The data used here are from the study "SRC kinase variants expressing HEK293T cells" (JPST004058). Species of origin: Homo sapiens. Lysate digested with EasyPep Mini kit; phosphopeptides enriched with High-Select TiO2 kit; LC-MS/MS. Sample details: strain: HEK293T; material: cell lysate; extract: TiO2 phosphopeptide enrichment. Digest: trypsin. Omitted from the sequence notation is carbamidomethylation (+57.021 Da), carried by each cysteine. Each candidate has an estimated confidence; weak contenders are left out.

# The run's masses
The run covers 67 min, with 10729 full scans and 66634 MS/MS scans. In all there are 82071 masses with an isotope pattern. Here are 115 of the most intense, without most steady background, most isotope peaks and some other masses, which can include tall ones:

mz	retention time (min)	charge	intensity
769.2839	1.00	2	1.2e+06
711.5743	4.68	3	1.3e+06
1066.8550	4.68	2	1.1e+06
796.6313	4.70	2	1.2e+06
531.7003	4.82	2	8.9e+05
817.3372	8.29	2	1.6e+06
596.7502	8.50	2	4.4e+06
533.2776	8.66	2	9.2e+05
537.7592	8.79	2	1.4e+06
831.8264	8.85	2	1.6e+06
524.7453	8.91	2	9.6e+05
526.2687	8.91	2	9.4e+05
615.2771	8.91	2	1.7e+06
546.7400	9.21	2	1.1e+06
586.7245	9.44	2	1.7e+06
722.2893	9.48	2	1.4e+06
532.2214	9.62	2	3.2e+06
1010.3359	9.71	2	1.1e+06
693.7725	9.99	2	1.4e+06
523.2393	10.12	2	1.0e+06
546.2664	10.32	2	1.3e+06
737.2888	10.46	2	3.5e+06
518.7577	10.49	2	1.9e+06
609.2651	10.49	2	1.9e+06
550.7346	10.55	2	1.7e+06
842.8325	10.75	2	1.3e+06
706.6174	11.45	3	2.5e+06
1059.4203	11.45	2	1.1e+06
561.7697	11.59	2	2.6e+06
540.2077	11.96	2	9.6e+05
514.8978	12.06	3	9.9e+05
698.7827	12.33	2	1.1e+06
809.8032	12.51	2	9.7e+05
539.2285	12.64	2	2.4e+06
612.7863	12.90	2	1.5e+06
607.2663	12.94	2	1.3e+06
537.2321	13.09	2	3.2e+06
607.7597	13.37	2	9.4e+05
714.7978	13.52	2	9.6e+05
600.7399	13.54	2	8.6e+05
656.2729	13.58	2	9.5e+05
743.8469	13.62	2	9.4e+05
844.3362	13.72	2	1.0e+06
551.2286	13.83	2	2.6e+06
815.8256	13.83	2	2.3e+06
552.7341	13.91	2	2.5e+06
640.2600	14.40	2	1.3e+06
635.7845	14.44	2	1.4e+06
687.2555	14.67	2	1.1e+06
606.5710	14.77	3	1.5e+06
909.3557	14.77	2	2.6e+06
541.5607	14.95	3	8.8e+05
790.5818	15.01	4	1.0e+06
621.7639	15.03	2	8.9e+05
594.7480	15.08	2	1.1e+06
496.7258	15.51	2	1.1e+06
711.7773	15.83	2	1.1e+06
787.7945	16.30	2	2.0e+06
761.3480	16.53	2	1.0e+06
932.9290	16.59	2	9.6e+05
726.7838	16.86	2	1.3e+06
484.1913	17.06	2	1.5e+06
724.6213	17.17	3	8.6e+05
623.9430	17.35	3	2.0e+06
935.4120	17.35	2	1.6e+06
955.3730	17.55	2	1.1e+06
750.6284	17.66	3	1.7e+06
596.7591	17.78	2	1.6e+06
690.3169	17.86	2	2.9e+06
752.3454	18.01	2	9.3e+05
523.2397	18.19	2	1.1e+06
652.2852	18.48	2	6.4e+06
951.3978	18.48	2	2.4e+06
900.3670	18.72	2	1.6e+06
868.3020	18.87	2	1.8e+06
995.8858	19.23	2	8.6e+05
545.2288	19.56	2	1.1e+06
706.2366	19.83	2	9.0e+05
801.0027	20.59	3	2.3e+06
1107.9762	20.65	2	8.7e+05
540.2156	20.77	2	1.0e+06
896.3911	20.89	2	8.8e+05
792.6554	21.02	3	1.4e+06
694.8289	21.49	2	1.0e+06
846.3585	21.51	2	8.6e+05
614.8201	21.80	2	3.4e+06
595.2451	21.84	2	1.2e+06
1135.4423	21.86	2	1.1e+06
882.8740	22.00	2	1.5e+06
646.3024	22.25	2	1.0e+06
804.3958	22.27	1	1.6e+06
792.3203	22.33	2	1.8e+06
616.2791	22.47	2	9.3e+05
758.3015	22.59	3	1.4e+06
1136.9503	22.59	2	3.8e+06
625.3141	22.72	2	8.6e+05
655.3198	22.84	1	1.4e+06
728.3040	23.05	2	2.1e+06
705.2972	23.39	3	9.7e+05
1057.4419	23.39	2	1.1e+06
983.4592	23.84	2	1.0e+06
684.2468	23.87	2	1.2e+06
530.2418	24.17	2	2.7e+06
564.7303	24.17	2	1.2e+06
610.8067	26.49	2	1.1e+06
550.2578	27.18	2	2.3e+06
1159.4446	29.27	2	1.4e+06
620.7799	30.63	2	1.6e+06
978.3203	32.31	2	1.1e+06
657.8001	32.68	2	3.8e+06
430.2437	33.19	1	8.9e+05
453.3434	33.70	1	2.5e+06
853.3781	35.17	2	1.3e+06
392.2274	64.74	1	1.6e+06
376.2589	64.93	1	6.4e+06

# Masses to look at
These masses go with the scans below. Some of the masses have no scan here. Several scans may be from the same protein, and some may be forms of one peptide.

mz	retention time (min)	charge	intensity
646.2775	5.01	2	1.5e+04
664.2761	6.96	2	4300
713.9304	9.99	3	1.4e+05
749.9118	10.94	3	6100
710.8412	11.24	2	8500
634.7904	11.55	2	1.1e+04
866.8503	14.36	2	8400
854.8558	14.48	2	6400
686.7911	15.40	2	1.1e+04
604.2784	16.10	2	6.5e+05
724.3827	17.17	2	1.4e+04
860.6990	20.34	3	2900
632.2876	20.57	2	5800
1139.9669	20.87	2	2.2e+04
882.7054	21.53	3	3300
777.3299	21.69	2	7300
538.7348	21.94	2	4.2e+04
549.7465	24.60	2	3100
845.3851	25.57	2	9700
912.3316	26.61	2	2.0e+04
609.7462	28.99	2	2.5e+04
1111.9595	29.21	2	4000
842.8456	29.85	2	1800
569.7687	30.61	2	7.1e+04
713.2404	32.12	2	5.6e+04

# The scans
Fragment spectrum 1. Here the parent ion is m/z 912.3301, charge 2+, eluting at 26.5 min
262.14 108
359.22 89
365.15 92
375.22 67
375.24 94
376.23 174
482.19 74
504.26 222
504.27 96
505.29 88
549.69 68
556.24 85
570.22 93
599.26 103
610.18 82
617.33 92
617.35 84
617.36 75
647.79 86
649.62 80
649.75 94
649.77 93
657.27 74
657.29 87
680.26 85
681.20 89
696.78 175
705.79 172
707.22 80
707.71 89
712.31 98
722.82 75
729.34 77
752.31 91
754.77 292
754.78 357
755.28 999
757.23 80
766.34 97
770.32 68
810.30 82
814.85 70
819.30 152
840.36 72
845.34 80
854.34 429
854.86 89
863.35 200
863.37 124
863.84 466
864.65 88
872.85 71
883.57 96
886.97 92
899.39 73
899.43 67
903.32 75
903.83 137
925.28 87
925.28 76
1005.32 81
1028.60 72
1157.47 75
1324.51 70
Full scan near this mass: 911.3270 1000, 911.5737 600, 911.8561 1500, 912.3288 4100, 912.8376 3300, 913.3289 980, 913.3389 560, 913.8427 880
Assignments: 262.14 y2, 375.22 y3, 482.19 b5-98, 504.26 y4, 570.22 y9-18^2, 610.18 internal PS(+79.97)SEE, 617.35 y5, 657.27 y11-98^2, 705.79 y12-98^2, 754.77 y12^2, 770.32 y13-98^2, 810.30 y13-18^2, 819.30 y13^2, 863.35 p-98^2, 899.39 y7, 903.32 p-18^2, 903.83 p-17^2, 925.28 b8, 1157.47 y9
Call: ADEPS(+79.97)SEES(+79.97)DLEIDK
Posterior probability: 60%
Not ruled out: ADEPSS(+79.97)EES(+79.97)DLEIDK [40%]
Too few site-determining ions to place the modification firmly.
From: Putative protein FAM10A4 (ST13P4, Q8IZP2) (or a close relative)

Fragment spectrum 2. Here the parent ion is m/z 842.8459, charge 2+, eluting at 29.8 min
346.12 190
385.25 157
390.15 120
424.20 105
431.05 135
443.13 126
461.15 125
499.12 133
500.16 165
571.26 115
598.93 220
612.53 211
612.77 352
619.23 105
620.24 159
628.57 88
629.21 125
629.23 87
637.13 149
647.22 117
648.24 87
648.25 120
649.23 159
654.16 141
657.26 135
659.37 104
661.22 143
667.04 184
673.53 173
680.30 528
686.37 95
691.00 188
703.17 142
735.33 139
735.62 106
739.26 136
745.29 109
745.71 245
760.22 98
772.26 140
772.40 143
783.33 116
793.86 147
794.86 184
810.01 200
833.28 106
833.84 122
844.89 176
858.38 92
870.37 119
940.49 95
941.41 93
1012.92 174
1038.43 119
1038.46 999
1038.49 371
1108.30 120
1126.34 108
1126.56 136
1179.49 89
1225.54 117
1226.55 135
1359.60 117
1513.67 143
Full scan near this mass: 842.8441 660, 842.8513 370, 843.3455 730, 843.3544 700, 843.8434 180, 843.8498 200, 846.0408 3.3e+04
Assignments: 346.12 b3, 385.25 y3, 443.13 b4-18, 461.15 b4, 612.77 y11^2, 619.23 a5, 629.21 b5-18, 647.22 b5, 772.40 y8-98, 783.33 y7, 793.86 p-98^2, 833.84 p-18^2, 870.37 y8, 940.49 y10-98, 941.41 y9, 1038.46 y10, 1126.56 y11-98
Call: EESDWPASGSSS(+79.97)PLR
Posterior probability: 70%
Not ruled out: EESDWPASGSS(+79.97)SPLR [15%]; EESDWPASGS(+79.97)SSPLR [10%]
Too few site-determining ions to place the modification firmly.
From: PHD finger protein 23 (PHF23, Q9BUL5)

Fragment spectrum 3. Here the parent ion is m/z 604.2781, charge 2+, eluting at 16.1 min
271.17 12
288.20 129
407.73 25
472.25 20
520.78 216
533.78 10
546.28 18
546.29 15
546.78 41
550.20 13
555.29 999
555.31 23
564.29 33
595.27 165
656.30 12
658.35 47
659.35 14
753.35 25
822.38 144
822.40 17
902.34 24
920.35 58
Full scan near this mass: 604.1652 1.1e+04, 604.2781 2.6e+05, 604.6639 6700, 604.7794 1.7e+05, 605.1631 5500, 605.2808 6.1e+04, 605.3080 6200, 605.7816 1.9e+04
Assignments: 271.17 y2-17, 288.20 y2, 407.73 y7^2, 472.25 y8^2, 520.78 y9^2, 550.20 b4, 555.29 p-98^2, 595.27 p-18^2, 658.35 y6, 822.38 b8-98, 902.34 b8-18, 920.35 b8
Call: S(+79.97)PERPTGDLR
Posterior probability: 99%
From: Zinc finger CCCH domain-containing protein 13 (ZC3H13, Q5T200)

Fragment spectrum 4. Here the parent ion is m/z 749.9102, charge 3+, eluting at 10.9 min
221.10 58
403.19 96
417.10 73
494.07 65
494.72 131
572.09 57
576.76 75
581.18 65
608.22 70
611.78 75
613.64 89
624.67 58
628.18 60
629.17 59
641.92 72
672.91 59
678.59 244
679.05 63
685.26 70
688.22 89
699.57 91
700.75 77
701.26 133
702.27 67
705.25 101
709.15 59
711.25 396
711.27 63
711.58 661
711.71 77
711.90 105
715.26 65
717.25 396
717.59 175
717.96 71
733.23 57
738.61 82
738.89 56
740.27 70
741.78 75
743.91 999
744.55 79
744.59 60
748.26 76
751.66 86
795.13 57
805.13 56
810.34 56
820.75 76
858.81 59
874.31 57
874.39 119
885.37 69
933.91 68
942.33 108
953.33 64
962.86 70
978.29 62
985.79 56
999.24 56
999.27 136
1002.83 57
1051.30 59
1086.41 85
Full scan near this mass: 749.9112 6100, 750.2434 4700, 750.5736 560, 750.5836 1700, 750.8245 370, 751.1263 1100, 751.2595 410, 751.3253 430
Assignments: 403.19 y7^2, 494.72 y9-98^2, 611.78 y11-98^2, 628.18 b5-18, 717.25 p-98^3, 743.91 p-18^3, 858.81 y15-98^2, 874.39 y8-98, 942.33 y16-98^2, 978.29 b16-17^2, 999.24 b8, 1051.30 b17^2, 1086.41 y9
Call: EHS(+79.97)PDS(+79.97)DAYNS(+79.97)GDDKNEK
Posterior probability: 55%
Not ruled out: EHS(+79.97)PDSDAY(+79.97)NS(+79.97)GDDKNEK [5%]
Too few site-determining ions to place the modification firmly.
From: Zinc finger CCCH domain-containing protein 13 (ZC3H13, Q5T200), if the peptide is right

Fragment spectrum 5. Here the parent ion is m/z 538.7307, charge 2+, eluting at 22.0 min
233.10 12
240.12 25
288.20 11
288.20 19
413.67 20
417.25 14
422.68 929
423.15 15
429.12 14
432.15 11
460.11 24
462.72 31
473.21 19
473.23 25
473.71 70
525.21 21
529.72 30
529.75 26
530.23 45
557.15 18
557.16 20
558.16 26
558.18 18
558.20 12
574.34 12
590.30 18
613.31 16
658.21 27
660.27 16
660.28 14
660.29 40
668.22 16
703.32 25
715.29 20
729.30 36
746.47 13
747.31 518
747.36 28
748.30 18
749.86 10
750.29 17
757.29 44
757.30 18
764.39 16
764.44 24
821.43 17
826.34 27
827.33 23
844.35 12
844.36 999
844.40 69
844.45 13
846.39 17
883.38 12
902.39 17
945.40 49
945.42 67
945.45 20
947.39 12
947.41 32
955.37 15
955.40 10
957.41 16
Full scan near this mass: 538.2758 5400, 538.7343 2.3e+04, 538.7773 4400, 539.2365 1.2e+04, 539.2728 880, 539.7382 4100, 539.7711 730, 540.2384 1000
Assignments: 233.10 b2, 288.20 y2, 413.67 y6-18^2, 417.25 y3, 422.68 y6^2, 460.11 internal SY(+79.97)E, 473.21 y7^2, 529.72 p-18^2, 660.27 y4, 729.30 y5-18, 747.31 y5, 826.34 y6-18, 827.33 y6-17, 844.36 y6, 945.40 y7
Call: MTPSY(+79.97)EIR
Posterior probability: 95%
From: ATP-dependent RNA helicase A (DHX9, Q08211)

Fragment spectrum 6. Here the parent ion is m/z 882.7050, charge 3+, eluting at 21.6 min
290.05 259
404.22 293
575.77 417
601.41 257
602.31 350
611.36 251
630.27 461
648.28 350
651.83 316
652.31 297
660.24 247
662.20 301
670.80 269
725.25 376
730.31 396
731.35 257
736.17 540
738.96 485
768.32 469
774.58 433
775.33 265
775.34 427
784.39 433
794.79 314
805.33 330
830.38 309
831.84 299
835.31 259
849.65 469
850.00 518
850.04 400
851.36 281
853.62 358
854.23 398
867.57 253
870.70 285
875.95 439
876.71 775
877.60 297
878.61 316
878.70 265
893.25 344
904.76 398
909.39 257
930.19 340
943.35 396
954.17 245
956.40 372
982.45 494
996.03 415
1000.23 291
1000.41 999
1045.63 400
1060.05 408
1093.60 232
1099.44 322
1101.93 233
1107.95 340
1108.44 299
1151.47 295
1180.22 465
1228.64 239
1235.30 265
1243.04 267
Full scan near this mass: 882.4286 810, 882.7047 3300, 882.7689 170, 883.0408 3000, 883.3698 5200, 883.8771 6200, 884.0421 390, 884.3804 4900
Assignments: no ion series assigned
Call: no confident match

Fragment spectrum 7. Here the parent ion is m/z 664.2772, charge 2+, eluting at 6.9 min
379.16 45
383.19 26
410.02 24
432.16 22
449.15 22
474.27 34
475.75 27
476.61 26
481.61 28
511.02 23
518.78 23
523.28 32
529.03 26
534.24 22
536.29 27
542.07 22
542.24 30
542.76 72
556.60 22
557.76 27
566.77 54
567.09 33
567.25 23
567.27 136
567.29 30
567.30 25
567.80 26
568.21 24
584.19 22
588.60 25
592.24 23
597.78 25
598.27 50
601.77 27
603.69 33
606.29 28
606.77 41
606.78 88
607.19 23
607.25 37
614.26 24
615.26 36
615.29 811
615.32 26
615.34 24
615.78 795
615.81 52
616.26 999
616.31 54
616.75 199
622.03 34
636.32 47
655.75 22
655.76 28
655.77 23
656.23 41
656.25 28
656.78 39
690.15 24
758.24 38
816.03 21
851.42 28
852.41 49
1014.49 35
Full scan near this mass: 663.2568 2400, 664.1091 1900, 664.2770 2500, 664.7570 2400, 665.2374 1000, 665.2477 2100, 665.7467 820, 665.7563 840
Assignments: 379.16 y3-98, 542.24 b9-98^2, 615.29 p-98^2, 636.32 b5, 655.76 p-17^2, 851.42 b7, 1014.49 b8
Call: RVEHNQSYS(+79.97)Q
Posterior probability: 45%
From: Lamina-associated polypeptide 2, isoforms beta/gamma (TMPO, P42167), if the peptide is right

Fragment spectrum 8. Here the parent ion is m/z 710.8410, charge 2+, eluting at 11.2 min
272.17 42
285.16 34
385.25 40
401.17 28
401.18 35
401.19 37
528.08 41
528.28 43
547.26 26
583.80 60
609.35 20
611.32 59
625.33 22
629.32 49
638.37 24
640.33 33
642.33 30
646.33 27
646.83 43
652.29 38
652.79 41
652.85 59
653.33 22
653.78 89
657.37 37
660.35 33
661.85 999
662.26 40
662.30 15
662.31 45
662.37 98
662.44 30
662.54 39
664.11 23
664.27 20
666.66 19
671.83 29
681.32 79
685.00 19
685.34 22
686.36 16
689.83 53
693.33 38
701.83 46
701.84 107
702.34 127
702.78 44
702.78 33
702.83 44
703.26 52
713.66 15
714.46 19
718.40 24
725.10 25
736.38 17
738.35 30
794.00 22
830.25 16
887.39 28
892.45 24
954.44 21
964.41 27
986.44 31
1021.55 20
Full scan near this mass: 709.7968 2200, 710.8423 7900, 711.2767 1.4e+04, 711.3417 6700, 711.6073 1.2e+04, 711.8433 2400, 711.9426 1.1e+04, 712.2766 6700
Assignments: 385.25 y3, 401.18 b3, 638.37 y6-98, 646.33 y10^2, 646.83 y10^2 13C, 661.85 p-98^2, 685.34 b5, 701.83 p-18^2, 702.34 p-17^2, 892.45 y7
Call: ERDQRPSS(+79.97)PIR
Posterior probability: 80%
Not ruled out: ERDQRPS(+79.97)SPIR [20%]
Too few site-determining ions to place the modification firmly.
From: Zinc finger CCCH domain-containing protein 13 (ZC3H13, Q5T200)

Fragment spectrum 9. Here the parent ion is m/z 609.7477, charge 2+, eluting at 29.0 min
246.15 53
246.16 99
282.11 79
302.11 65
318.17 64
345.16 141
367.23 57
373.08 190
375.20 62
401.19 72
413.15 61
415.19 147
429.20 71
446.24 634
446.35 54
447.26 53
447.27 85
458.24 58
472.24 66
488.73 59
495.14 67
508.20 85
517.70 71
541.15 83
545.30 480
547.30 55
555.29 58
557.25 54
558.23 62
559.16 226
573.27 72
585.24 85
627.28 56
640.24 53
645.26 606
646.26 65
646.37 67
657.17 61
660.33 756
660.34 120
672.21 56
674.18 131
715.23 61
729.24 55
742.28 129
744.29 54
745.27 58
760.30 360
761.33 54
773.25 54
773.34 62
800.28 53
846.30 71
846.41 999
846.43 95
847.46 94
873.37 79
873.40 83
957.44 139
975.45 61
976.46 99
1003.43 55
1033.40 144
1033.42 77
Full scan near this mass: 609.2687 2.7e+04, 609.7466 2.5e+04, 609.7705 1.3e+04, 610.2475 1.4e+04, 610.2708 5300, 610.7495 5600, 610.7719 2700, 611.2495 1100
Assignments: 246.15 y2, 373.08 b2, 375.20 y3, 415.19 y7-17^2, 446.24 y4, 541.15 b3-18, 545.30 y5, 559.16 b3, 660.33 y6, 674.18 b4, 846.41 y7, 957.44 y8-18, 975.45 y8
Call: Y(+79.97)EWDVAEAR
Posterior probability: 99%
From: Elongation factor 2 (EEF2, P13639)

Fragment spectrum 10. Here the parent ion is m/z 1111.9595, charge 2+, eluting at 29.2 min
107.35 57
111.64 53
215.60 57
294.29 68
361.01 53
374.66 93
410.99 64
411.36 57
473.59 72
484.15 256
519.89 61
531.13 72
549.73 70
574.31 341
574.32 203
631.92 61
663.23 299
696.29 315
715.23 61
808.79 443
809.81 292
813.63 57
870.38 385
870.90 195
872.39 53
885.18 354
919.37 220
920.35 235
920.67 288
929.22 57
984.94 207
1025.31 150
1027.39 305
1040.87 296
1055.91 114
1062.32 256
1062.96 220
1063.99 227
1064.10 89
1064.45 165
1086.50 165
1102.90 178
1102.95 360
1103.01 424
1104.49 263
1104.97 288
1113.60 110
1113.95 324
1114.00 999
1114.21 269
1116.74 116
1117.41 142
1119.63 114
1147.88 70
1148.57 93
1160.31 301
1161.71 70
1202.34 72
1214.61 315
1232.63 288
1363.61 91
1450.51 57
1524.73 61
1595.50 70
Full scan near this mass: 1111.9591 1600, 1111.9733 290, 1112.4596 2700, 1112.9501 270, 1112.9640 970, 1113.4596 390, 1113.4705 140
Assignments: no ion series assigned
Call: none found

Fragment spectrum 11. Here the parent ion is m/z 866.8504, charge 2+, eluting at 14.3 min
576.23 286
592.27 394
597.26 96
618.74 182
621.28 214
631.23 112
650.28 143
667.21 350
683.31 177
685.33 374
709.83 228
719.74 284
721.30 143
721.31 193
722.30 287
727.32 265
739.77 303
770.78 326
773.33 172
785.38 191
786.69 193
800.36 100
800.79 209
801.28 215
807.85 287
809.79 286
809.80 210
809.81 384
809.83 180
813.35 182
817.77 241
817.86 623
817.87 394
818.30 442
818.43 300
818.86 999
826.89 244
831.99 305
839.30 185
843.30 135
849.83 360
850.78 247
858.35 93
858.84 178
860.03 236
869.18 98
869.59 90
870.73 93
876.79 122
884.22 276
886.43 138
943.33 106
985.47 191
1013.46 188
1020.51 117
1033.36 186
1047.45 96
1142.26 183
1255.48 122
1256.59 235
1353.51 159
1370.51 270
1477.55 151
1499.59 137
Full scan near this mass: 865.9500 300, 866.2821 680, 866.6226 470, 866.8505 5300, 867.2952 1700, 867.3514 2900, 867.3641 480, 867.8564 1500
Assignments: 576.23 y5-17, 709.83 y13-98^2, 721.30 y7, 785.38 b7-98, 817.86 p-98^2, 858.35 p-17^2, 985.47 b9-98, 1255.48 b11, 1370.51 b12, 1499.59 y13-17
Call: SERTES(+79.97)LEAGDDESK
Posterior probability: 45%
Not ruled out: S(+79.97)ERTESLEAGDDESK [40%]; SERT(+79.97)ESLEAGDDESK [5%]
Too few site-determining ions to place the modification firmly.
From: a variant or close relative of Zinc finger CCCH domain-containing protein 13 (ZC3H13, Q5T200)

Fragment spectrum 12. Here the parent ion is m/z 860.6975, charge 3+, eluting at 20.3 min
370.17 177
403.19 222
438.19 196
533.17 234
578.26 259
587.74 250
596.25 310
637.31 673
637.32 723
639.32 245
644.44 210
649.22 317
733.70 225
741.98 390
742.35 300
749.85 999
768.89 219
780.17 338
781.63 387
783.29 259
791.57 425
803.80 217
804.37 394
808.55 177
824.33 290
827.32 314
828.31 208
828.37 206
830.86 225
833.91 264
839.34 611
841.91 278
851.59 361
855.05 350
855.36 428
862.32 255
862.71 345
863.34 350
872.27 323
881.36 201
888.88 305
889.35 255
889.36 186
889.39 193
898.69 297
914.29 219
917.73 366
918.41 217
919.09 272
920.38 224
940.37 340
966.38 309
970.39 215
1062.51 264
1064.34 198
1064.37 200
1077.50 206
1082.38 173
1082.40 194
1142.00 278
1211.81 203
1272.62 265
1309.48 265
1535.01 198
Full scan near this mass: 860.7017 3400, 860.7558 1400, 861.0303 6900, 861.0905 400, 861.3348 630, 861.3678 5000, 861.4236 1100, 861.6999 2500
Assignments: 749.85 y15^2, 804.37 y8, 833.91 y17^2, 914.29 b8, 1064.37 b10-18, 1082.38 b10, 1272.62 y13
Call: QENS(+79.97)SNSSPAPEPNSAVPSDGTEAK
Posterior probability: 20%
Not ruled out: QENSS(+79.97)NSSPAPEPNSAVPSDGTEAK [15%]; QENSSNSS(+79.97)PAPEPNSAVPSDGTEAK [15%]; QENSSNS(+79.97)SPAPEPNSAVPSDGTEAK [10%]
Too few site-determining ions to place the modification firmly.
From: B-cell CLL/lymphoma 7 protein family member A (BCL7A, Q4VC05), if the peptide is right

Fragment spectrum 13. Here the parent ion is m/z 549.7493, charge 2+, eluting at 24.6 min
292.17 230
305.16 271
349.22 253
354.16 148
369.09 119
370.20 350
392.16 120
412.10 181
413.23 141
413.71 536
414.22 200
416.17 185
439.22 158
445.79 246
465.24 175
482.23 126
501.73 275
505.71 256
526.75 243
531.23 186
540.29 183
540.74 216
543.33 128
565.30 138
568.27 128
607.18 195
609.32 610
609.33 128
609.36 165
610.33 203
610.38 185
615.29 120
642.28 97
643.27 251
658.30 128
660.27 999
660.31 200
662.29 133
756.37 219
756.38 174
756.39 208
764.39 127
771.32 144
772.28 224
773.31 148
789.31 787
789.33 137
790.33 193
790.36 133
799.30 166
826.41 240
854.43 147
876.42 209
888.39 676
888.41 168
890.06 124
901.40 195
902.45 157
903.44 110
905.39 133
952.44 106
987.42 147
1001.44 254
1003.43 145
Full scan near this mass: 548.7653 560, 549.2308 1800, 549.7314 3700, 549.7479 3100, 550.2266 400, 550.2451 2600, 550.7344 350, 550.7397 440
Assignments: 292.17 y2-18, 439.22 y3, 540.74 p-18^2, 642.28 b5-18, 660.27 b5, 771.32 b6-18, 789.31 b6
Call: LELS(+79.97)HEYK
Posterior probability: 60%
From: Chromodomain-helicase-DNA-binding protein 8 (CHD8, Q9HCK8), if the peptide is right

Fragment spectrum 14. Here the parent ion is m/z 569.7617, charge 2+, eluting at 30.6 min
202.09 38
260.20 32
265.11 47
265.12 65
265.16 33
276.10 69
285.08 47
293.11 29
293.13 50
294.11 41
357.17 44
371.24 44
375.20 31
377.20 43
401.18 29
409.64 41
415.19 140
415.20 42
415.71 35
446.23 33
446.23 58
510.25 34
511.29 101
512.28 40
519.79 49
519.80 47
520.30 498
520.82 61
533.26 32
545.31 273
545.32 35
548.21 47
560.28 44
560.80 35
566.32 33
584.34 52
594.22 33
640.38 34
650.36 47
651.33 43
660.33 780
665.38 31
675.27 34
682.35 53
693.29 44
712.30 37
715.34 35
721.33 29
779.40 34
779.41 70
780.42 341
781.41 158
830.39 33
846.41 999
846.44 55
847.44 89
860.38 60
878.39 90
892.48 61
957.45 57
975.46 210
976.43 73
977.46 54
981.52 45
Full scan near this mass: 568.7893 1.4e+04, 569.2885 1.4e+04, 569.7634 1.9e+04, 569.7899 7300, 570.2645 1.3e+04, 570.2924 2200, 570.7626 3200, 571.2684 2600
Against scan 9, this peptide measures about 79.97 Da lighter. Shared peaks include that scan's y3, y4, y5, y6, y7 and y8. Shifted by that mass: that scan's b2 to 293.11, b4 to 594.22.
Assignments: 265.12 a2, 293.11 b2, 375.20 y3, 401.18 internal WDV, 415.20 y7-17^2, 446.23 y4, 545.31 y5, 594.22 b4, 660.33 y6, 675.27 b5-18, 693.29 b5, 846.41 y7, 957.45 y8-18, 975.46 y8
Call: YEWDVAEAR
Posterior probability: 99%
From: Elongation factor 2 (EEF2, P13639)

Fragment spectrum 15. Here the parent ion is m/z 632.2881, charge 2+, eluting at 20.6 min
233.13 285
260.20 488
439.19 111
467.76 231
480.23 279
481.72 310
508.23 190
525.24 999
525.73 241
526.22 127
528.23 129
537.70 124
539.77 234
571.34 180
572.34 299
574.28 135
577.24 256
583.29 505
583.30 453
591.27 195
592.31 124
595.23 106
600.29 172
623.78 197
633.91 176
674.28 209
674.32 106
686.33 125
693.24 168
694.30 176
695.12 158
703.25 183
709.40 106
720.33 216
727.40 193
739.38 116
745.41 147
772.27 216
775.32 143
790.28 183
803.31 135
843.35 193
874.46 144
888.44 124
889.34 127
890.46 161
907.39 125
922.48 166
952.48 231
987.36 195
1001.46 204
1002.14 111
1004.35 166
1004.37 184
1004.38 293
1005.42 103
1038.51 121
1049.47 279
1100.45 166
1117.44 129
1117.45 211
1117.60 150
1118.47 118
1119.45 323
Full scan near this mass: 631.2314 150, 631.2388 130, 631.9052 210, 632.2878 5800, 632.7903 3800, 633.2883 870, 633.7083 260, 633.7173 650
Assignments: 260.20 y2, 439.19 b4, 481.72 y8^2, 525.24 y9^2, 526.22 b5, 571.34 y5, 583.30 p-98^2, 623.78 p-17^2, 720.33 y6-18, 727.40 y7-98, 772.27 b7-18, 790.28 b7, 889.34 b8, 1004.38 b9, 1049.47 y9, 1117.45 b10
Call: DVSHSS(+79.97)PVDLK
Posterior probability: 95%
From: Ligand-dependent corepressor (LCOR, Q96JN0)

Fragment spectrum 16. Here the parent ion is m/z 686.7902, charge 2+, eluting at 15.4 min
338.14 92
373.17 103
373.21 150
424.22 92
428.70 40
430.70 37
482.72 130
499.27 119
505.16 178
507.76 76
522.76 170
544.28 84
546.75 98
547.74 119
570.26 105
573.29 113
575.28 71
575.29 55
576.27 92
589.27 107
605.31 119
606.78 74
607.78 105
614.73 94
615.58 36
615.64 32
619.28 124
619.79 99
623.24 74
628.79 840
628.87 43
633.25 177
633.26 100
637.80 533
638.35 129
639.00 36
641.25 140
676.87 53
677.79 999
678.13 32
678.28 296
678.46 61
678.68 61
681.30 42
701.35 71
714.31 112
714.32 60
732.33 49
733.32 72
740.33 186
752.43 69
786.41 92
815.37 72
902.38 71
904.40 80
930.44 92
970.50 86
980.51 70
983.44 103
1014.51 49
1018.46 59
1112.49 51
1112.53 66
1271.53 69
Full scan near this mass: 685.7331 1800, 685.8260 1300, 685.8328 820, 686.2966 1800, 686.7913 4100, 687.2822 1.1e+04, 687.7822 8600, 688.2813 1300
Assignments: 373.21 y3, 505.16 b4, 507.76 y9-98^2, 547.74 y9-18^2, 573.29 y10-98^2, 623.24 y5-18, 633.26 b5, 637.80 p-98^2, 641.25 y5, 677.79 p-18^2, 678.28 p-17^2, 714.31 b6-18, 732.33 b6, 740.33 y6, 815.37 b7-18, 902.38 b8-98, 983.44 y8, 1014.51 y9-98, 1112.49 y9
Call: EMEDKVTS(+79.97)PEK
Posterior probability: 85%
Not ruled out: EMEDKVT(+79.97)SPEK [10%]
Too few site-determining ions to place the modification firmly.
From: cAMP-regulated phosphoprotein 19 (ARPP19, P56211)

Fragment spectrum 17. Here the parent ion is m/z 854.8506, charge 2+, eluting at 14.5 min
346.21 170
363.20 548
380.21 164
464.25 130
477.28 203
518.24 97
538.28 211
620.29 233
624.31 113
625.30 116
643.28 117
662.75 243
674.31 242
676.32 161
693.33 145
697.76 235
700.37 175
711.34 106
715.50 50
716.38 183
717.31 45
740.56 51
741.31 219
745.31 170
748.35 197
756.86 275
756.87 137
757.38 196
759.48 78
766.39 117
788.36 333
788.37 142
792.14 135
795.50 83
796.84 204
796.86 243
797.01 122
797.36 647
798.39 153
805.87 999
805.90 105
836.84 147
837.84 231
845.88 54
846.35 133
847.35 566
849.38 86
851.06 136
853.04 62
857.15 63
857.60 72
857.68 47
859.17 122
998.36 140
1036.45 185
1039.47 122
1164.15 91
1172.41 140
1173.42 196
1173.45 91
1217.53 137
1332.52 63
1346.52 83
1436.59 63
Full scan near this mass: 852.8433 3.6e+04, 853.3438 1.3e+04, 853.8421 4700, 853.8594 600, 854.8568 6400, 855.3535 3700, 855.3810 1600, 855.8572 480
Assignments: 363.20 y3, 624.31 b6, 643.28 y5, 693.33 b7-18, 711.34 b7, 798.39 b8, 805.87 p-98^2, 846.35 p-17^2, 998.36 y8, 1172.41 y10, 1173.42 y10 13C, 1346.52 b12, 1436.59 b14-98
Call: LHQSASSSTS(+79.97)S(+79.97)LSTR
Posterior probability: 30%
Not ruled out: LHQSASSSTS(+79.97)SLS(+79.97)TR [15%]; LHQSASSS(+79.97)TSS(+79.97)LSTR [10%]; LHQSASSST(+79.97)SS(+79.97)LSTR [5%]
Too few site-determining ions to place the modification firmly.
From: Rho guanine nucleotide exchange factor 11 (ARHGEF11, O15085), if the peptide is right

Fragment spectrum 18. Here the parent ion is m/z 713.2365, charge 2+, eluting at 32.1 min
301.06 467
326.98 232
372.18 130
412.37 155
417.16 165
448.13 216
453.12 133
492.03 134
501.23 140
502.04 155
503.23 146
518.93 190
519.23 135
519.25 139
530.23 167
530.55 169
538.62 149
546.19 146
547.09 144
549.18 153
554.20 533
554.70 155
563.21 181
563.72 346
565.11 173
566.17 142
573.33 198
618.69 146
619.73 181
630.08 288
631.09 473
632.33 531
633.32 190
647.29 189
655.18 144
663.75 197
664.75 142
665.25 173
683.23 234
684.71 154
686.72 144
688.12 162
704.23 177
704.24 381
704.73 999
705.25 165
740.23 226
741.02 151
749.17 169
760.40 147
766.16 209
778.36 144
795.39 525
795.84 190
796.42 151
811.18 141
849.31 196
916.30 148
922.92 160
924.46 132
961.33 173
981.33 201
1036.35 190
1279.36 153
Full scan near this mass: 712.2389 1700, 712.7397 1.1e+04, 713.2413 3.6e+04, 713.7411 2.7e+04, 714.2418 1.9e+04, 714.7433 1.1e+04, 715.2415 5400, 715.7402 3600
Assignments: no ion series assigned
Call: not identified

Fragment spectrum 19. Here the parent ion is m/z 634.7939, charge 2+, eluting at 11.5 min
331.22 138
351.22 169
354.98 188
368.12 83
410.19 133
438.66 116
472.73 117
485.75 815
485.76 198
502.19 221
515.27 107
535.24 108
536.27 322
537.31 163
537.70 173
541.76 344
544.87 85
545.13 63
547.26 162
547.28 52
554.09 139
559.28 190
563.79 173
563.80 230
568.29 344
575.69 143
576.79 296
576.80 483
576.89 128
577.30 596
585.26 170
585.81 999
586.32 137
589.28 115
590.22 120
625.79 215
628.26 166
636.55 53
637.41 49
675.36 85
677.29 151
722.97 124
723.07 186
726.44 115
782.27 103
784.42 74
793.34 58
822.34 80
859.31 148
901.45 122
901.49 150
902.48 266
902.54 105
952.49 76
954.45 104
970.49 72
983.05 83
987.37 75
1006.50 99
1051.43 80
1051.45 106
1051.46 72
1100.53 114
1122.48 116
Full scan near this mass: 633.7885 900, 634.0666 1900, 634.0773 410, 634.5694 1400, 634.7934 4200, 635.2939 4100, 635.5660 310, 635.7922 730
Assignments: 368.12 b3, 485.75 y9-98^2, 536.27 y10-98^2, 547.28 y5, 585.26 y10^2, 585.81 p-98^2, 625.79 p-18^2, 675.36 y6, 793.34 b7, 901.45 y8, 970.49 y9-98, 1051.43 b9, 1122.48 b10
Call: VTS(+79.97)PEKAEEAK
Posterior probability: 95%
From: cAMP-regulated phosphoprotein 19 (ARPP19, P56211)

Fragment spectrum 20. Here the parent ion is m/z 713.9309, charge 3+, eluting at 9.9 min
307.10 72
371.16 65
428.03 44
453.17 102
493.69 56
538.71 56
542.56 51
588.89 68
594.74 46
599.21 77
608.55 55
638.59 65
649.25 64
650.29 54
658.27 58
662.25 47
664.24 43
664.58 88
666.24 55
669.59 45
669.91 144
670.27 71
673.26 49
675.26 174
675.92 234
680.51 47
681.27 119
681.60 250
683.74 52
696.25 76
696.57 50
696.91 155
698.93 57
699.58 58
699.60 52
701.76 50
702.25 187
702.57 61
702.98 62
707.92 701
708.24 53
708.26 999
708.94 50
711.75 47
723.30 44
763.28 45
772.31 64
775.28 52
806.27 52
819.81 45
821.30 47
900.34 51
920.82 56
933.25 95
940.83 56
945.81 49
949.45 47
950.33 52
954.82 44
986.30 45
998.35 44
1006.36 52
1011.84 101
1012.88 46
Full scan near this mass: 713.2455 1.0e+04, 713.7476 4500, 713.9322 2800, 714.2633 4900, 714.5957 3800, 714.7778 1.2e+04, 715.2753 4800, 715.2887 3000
Assignments: 453.17 y8-98^2, 599.21 b6-17, 670.27 b12^2, 681.27 p-98^3, 681.60 p-98^3 13C, 707.92 p-18^3, 708.26 p-17^3, 900.34 y16-98^2, 920.82 y15^2, 940.83 y16-17^2, 986.30 y8-17, 1006.36 y17^2
Call: QNGSNDSDRYSDNEEDS(+79.97)K
Posterior probability: 35%
Not ruled out: QNGSNDSDRY(+79.97)SDNEEDSK [25%]; QNGSNDSDRYS(+79.97)DNEEDSK [20%]
Too few site-determining ions to place the modification firmly.
From: Lamina-associated polypeptide 2, isoforms beta/gamma (TMPO, P42167), if the peptide is right

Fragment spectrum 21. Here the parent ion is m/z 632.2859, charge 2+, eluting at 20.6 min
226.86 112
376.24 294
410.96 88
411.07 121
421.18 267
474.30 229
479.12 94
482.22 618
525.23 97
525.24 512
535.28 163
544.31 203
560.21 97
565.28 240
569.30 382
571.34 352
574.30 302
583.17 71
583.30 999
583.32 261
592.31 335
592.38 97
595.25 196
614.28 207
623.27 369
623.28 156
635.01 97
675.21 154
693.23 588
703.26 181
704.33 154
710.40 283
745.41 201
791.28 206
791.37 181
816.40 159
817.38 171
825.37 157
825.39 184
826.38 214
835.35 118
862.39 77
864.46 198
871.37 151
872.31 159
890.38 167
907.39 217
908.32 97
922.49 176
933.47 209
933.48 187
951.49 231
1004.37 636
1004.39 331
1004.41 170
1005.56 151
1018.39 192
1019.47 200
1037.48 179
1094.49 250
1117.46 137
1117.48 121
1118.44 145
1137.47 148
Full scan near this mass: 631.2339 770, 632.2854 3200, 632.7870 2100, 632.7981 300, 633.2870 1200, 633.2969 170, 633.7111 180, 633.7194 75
The same precursor as scan 15 and at about the same time. A modification may sit on another residue here, which would move the fragments between the two sites. Recurring here: scan 15's b9, b10, y5 and y9^2.
Assignments: 421.18 b4-98, 474.30 y4, 525.24 y9^2, 571.34 y5, 583.30 p-98^2, 595.25 b6-98, 623.28 p-18^2, 675.21 b6-18, 693.23 b6, 745.41 y7, 791.37 b8-98, 864.46 y8-18, 951.49 y9-98, 1004.37 b9, 1019.47 b10-98, 1117.46 b10
Call: DVS(+79.97)HSSPVDLK
Posterior probability: 80%
Not ruled out: DVSHS(+79.97)SPVDLK [15%]; DVSHSS(+79.97)PVDLK [5%]
Too few site-determining ions to place the modification firmly.
From: Ligand-dependent corepressor (LCOR, Q96JN0)

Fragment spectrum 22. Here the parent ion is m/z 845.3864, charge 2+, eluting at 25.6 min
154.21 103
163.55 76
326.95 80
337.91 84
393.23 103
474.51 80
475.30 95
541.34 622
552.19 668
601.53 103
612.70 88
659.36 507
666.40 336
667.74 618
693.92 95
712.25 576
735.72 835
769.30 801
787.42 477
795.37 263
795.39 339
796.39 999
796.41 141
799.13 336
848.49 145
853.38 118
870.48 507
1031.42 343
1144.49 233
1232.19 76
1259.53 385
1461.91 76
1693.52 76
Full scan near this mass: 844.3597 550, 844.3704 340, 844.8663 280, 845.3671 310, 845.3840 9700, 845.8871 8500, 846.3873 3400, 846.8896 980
Assignments: 659.36 y5, 796.39 p-98^2, 1031.42 b9, 1144.49 b10, 1259.53 b11
Call: KTSAVS(+79.97)S(+79.97)PLLDQQR
Posterior probability: 35%
Not ruled out: KTS(+79.97)AVS(+79.97)SPLLDQQR [5%]; KTS(+79.97)AVSS(+79.97)PLLDQQR [5%]; KT(+79.97)SAVS(+79.97)SPLLDQQR [5%]
Too few site-determining ions to place the modification firmly.
From: Zinc finger CCCH domain-containing protein 13 (ZC3H13, Q5T200), if the peptide is right

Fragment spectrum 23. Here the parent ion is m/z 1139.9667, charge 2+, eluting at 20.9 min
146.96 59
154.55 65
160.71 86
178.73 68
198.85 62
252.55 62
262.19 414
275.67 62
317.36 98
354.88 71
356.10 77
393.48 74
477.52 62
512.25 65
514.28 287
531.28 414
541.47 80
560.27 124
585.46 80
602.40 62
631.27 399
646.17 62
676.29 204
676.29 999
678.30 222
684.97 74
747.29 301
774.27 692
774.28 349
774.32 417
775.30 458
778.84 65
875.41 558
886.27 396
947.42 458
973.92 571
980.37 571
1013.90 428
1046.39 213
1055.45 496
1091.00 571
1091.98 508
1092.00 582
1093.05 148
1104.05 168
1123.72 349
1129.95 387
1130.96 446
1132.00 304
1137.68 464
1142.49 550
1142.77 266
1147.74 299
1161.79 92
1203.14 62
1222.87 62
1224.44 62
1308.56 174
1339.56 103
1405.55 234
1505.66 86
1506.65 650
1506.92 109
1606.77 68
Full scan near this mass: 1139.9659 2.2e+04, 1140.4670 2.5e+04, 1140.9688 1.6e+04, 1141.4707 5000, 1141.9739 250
Assignments: no ion series assigned
Call: unassigned

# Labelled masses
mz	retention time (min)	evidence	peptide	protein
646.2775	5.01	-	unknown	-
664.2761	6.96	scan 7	RVEHNQSYS(+79.97)Q (only a guess)	TMPO, if the peptide is right
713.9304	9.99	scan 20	QNGSNDSDRYSDNEEDS(+79.97)K (only a guess)	TMPO, if the peptide is right
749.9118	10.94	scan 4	EHS(+79.97)PDS(+79.97)DAYNS(+79.97)GDDKNEK (uncertain)	ZC3H13, if the peptide is right
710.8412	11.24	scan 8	ERDQRPSS(+79.97)PIR (site uncertain)	ZC3H13
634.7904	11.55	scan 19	VTS(+79.97)PEKAEEAK	ARPP19
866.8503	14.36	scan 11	SERTES(+79.97)LEAGDDESK (site uncertain)	a variant or close relative of ZC3H13
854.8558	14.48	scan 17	LHQSASSSTS(+79.97)S(+79.97)LSTR (only a guess)	ARHGEF11, if the peptide is right
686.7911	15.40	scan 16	EMEDKVTS(+79.97)PEK (site uncertain)	ARPP19
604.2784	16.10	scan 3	S(+79.97)PERPTGDLR	ZC3H13
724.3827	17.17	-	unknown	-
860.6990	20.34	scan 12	QENS(+79.97)SNSSPAPEPNSAVPSDGTEAK (only a guess)	BCL7A, if the peptide is right
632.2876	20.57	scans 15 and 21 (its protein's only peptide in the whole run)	DVSHSS(+79.97)PVDLK	LCOR (rests on one peptide)
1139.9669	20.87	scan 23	unknown	-
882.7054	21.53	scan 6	unknown	-
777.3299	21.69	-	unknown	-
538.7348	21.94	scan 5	MTPSY(+79.97)EIR	DHX9
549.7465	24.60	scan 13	LELS(+79.97)HEYK (uncertain)	CHD8, if the peptide is right
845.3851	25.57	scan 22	KTSAVS(+79.97)S(+79.97)PLLDQQR (only a guess)	ZC3H13, if the peptide is right
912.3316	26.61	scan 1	ADEPS(+79.97)SEES(+79.97)DLEIDK (site uncertain)	ST13P4 (or a close relative)
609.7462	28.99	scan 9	Y(+79.97)EWDVAEAR	EEF2
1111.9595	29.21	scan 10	unknown	-
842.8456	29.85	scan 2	EESDWPASGSSS(+79.97)PLR (site uncertain)	PHF23
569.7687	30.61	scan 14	YEWDVAEAR	EEF2
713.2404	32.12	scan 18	unknown	-

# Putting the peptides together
- Scans 3, 8 and 11: 3 peptides of Zinc finger CCCH domain-containing protein 13 (ZC3H13, Q5T200) or of its close relatives. Scans 4 and 22 may belong here too.
- Scans 16 and 19: 2 peptides of cAMP-regulated phosphoprotein 19 (ARPP19, P56211). These scans cover residues 16-31 of its 112 residues.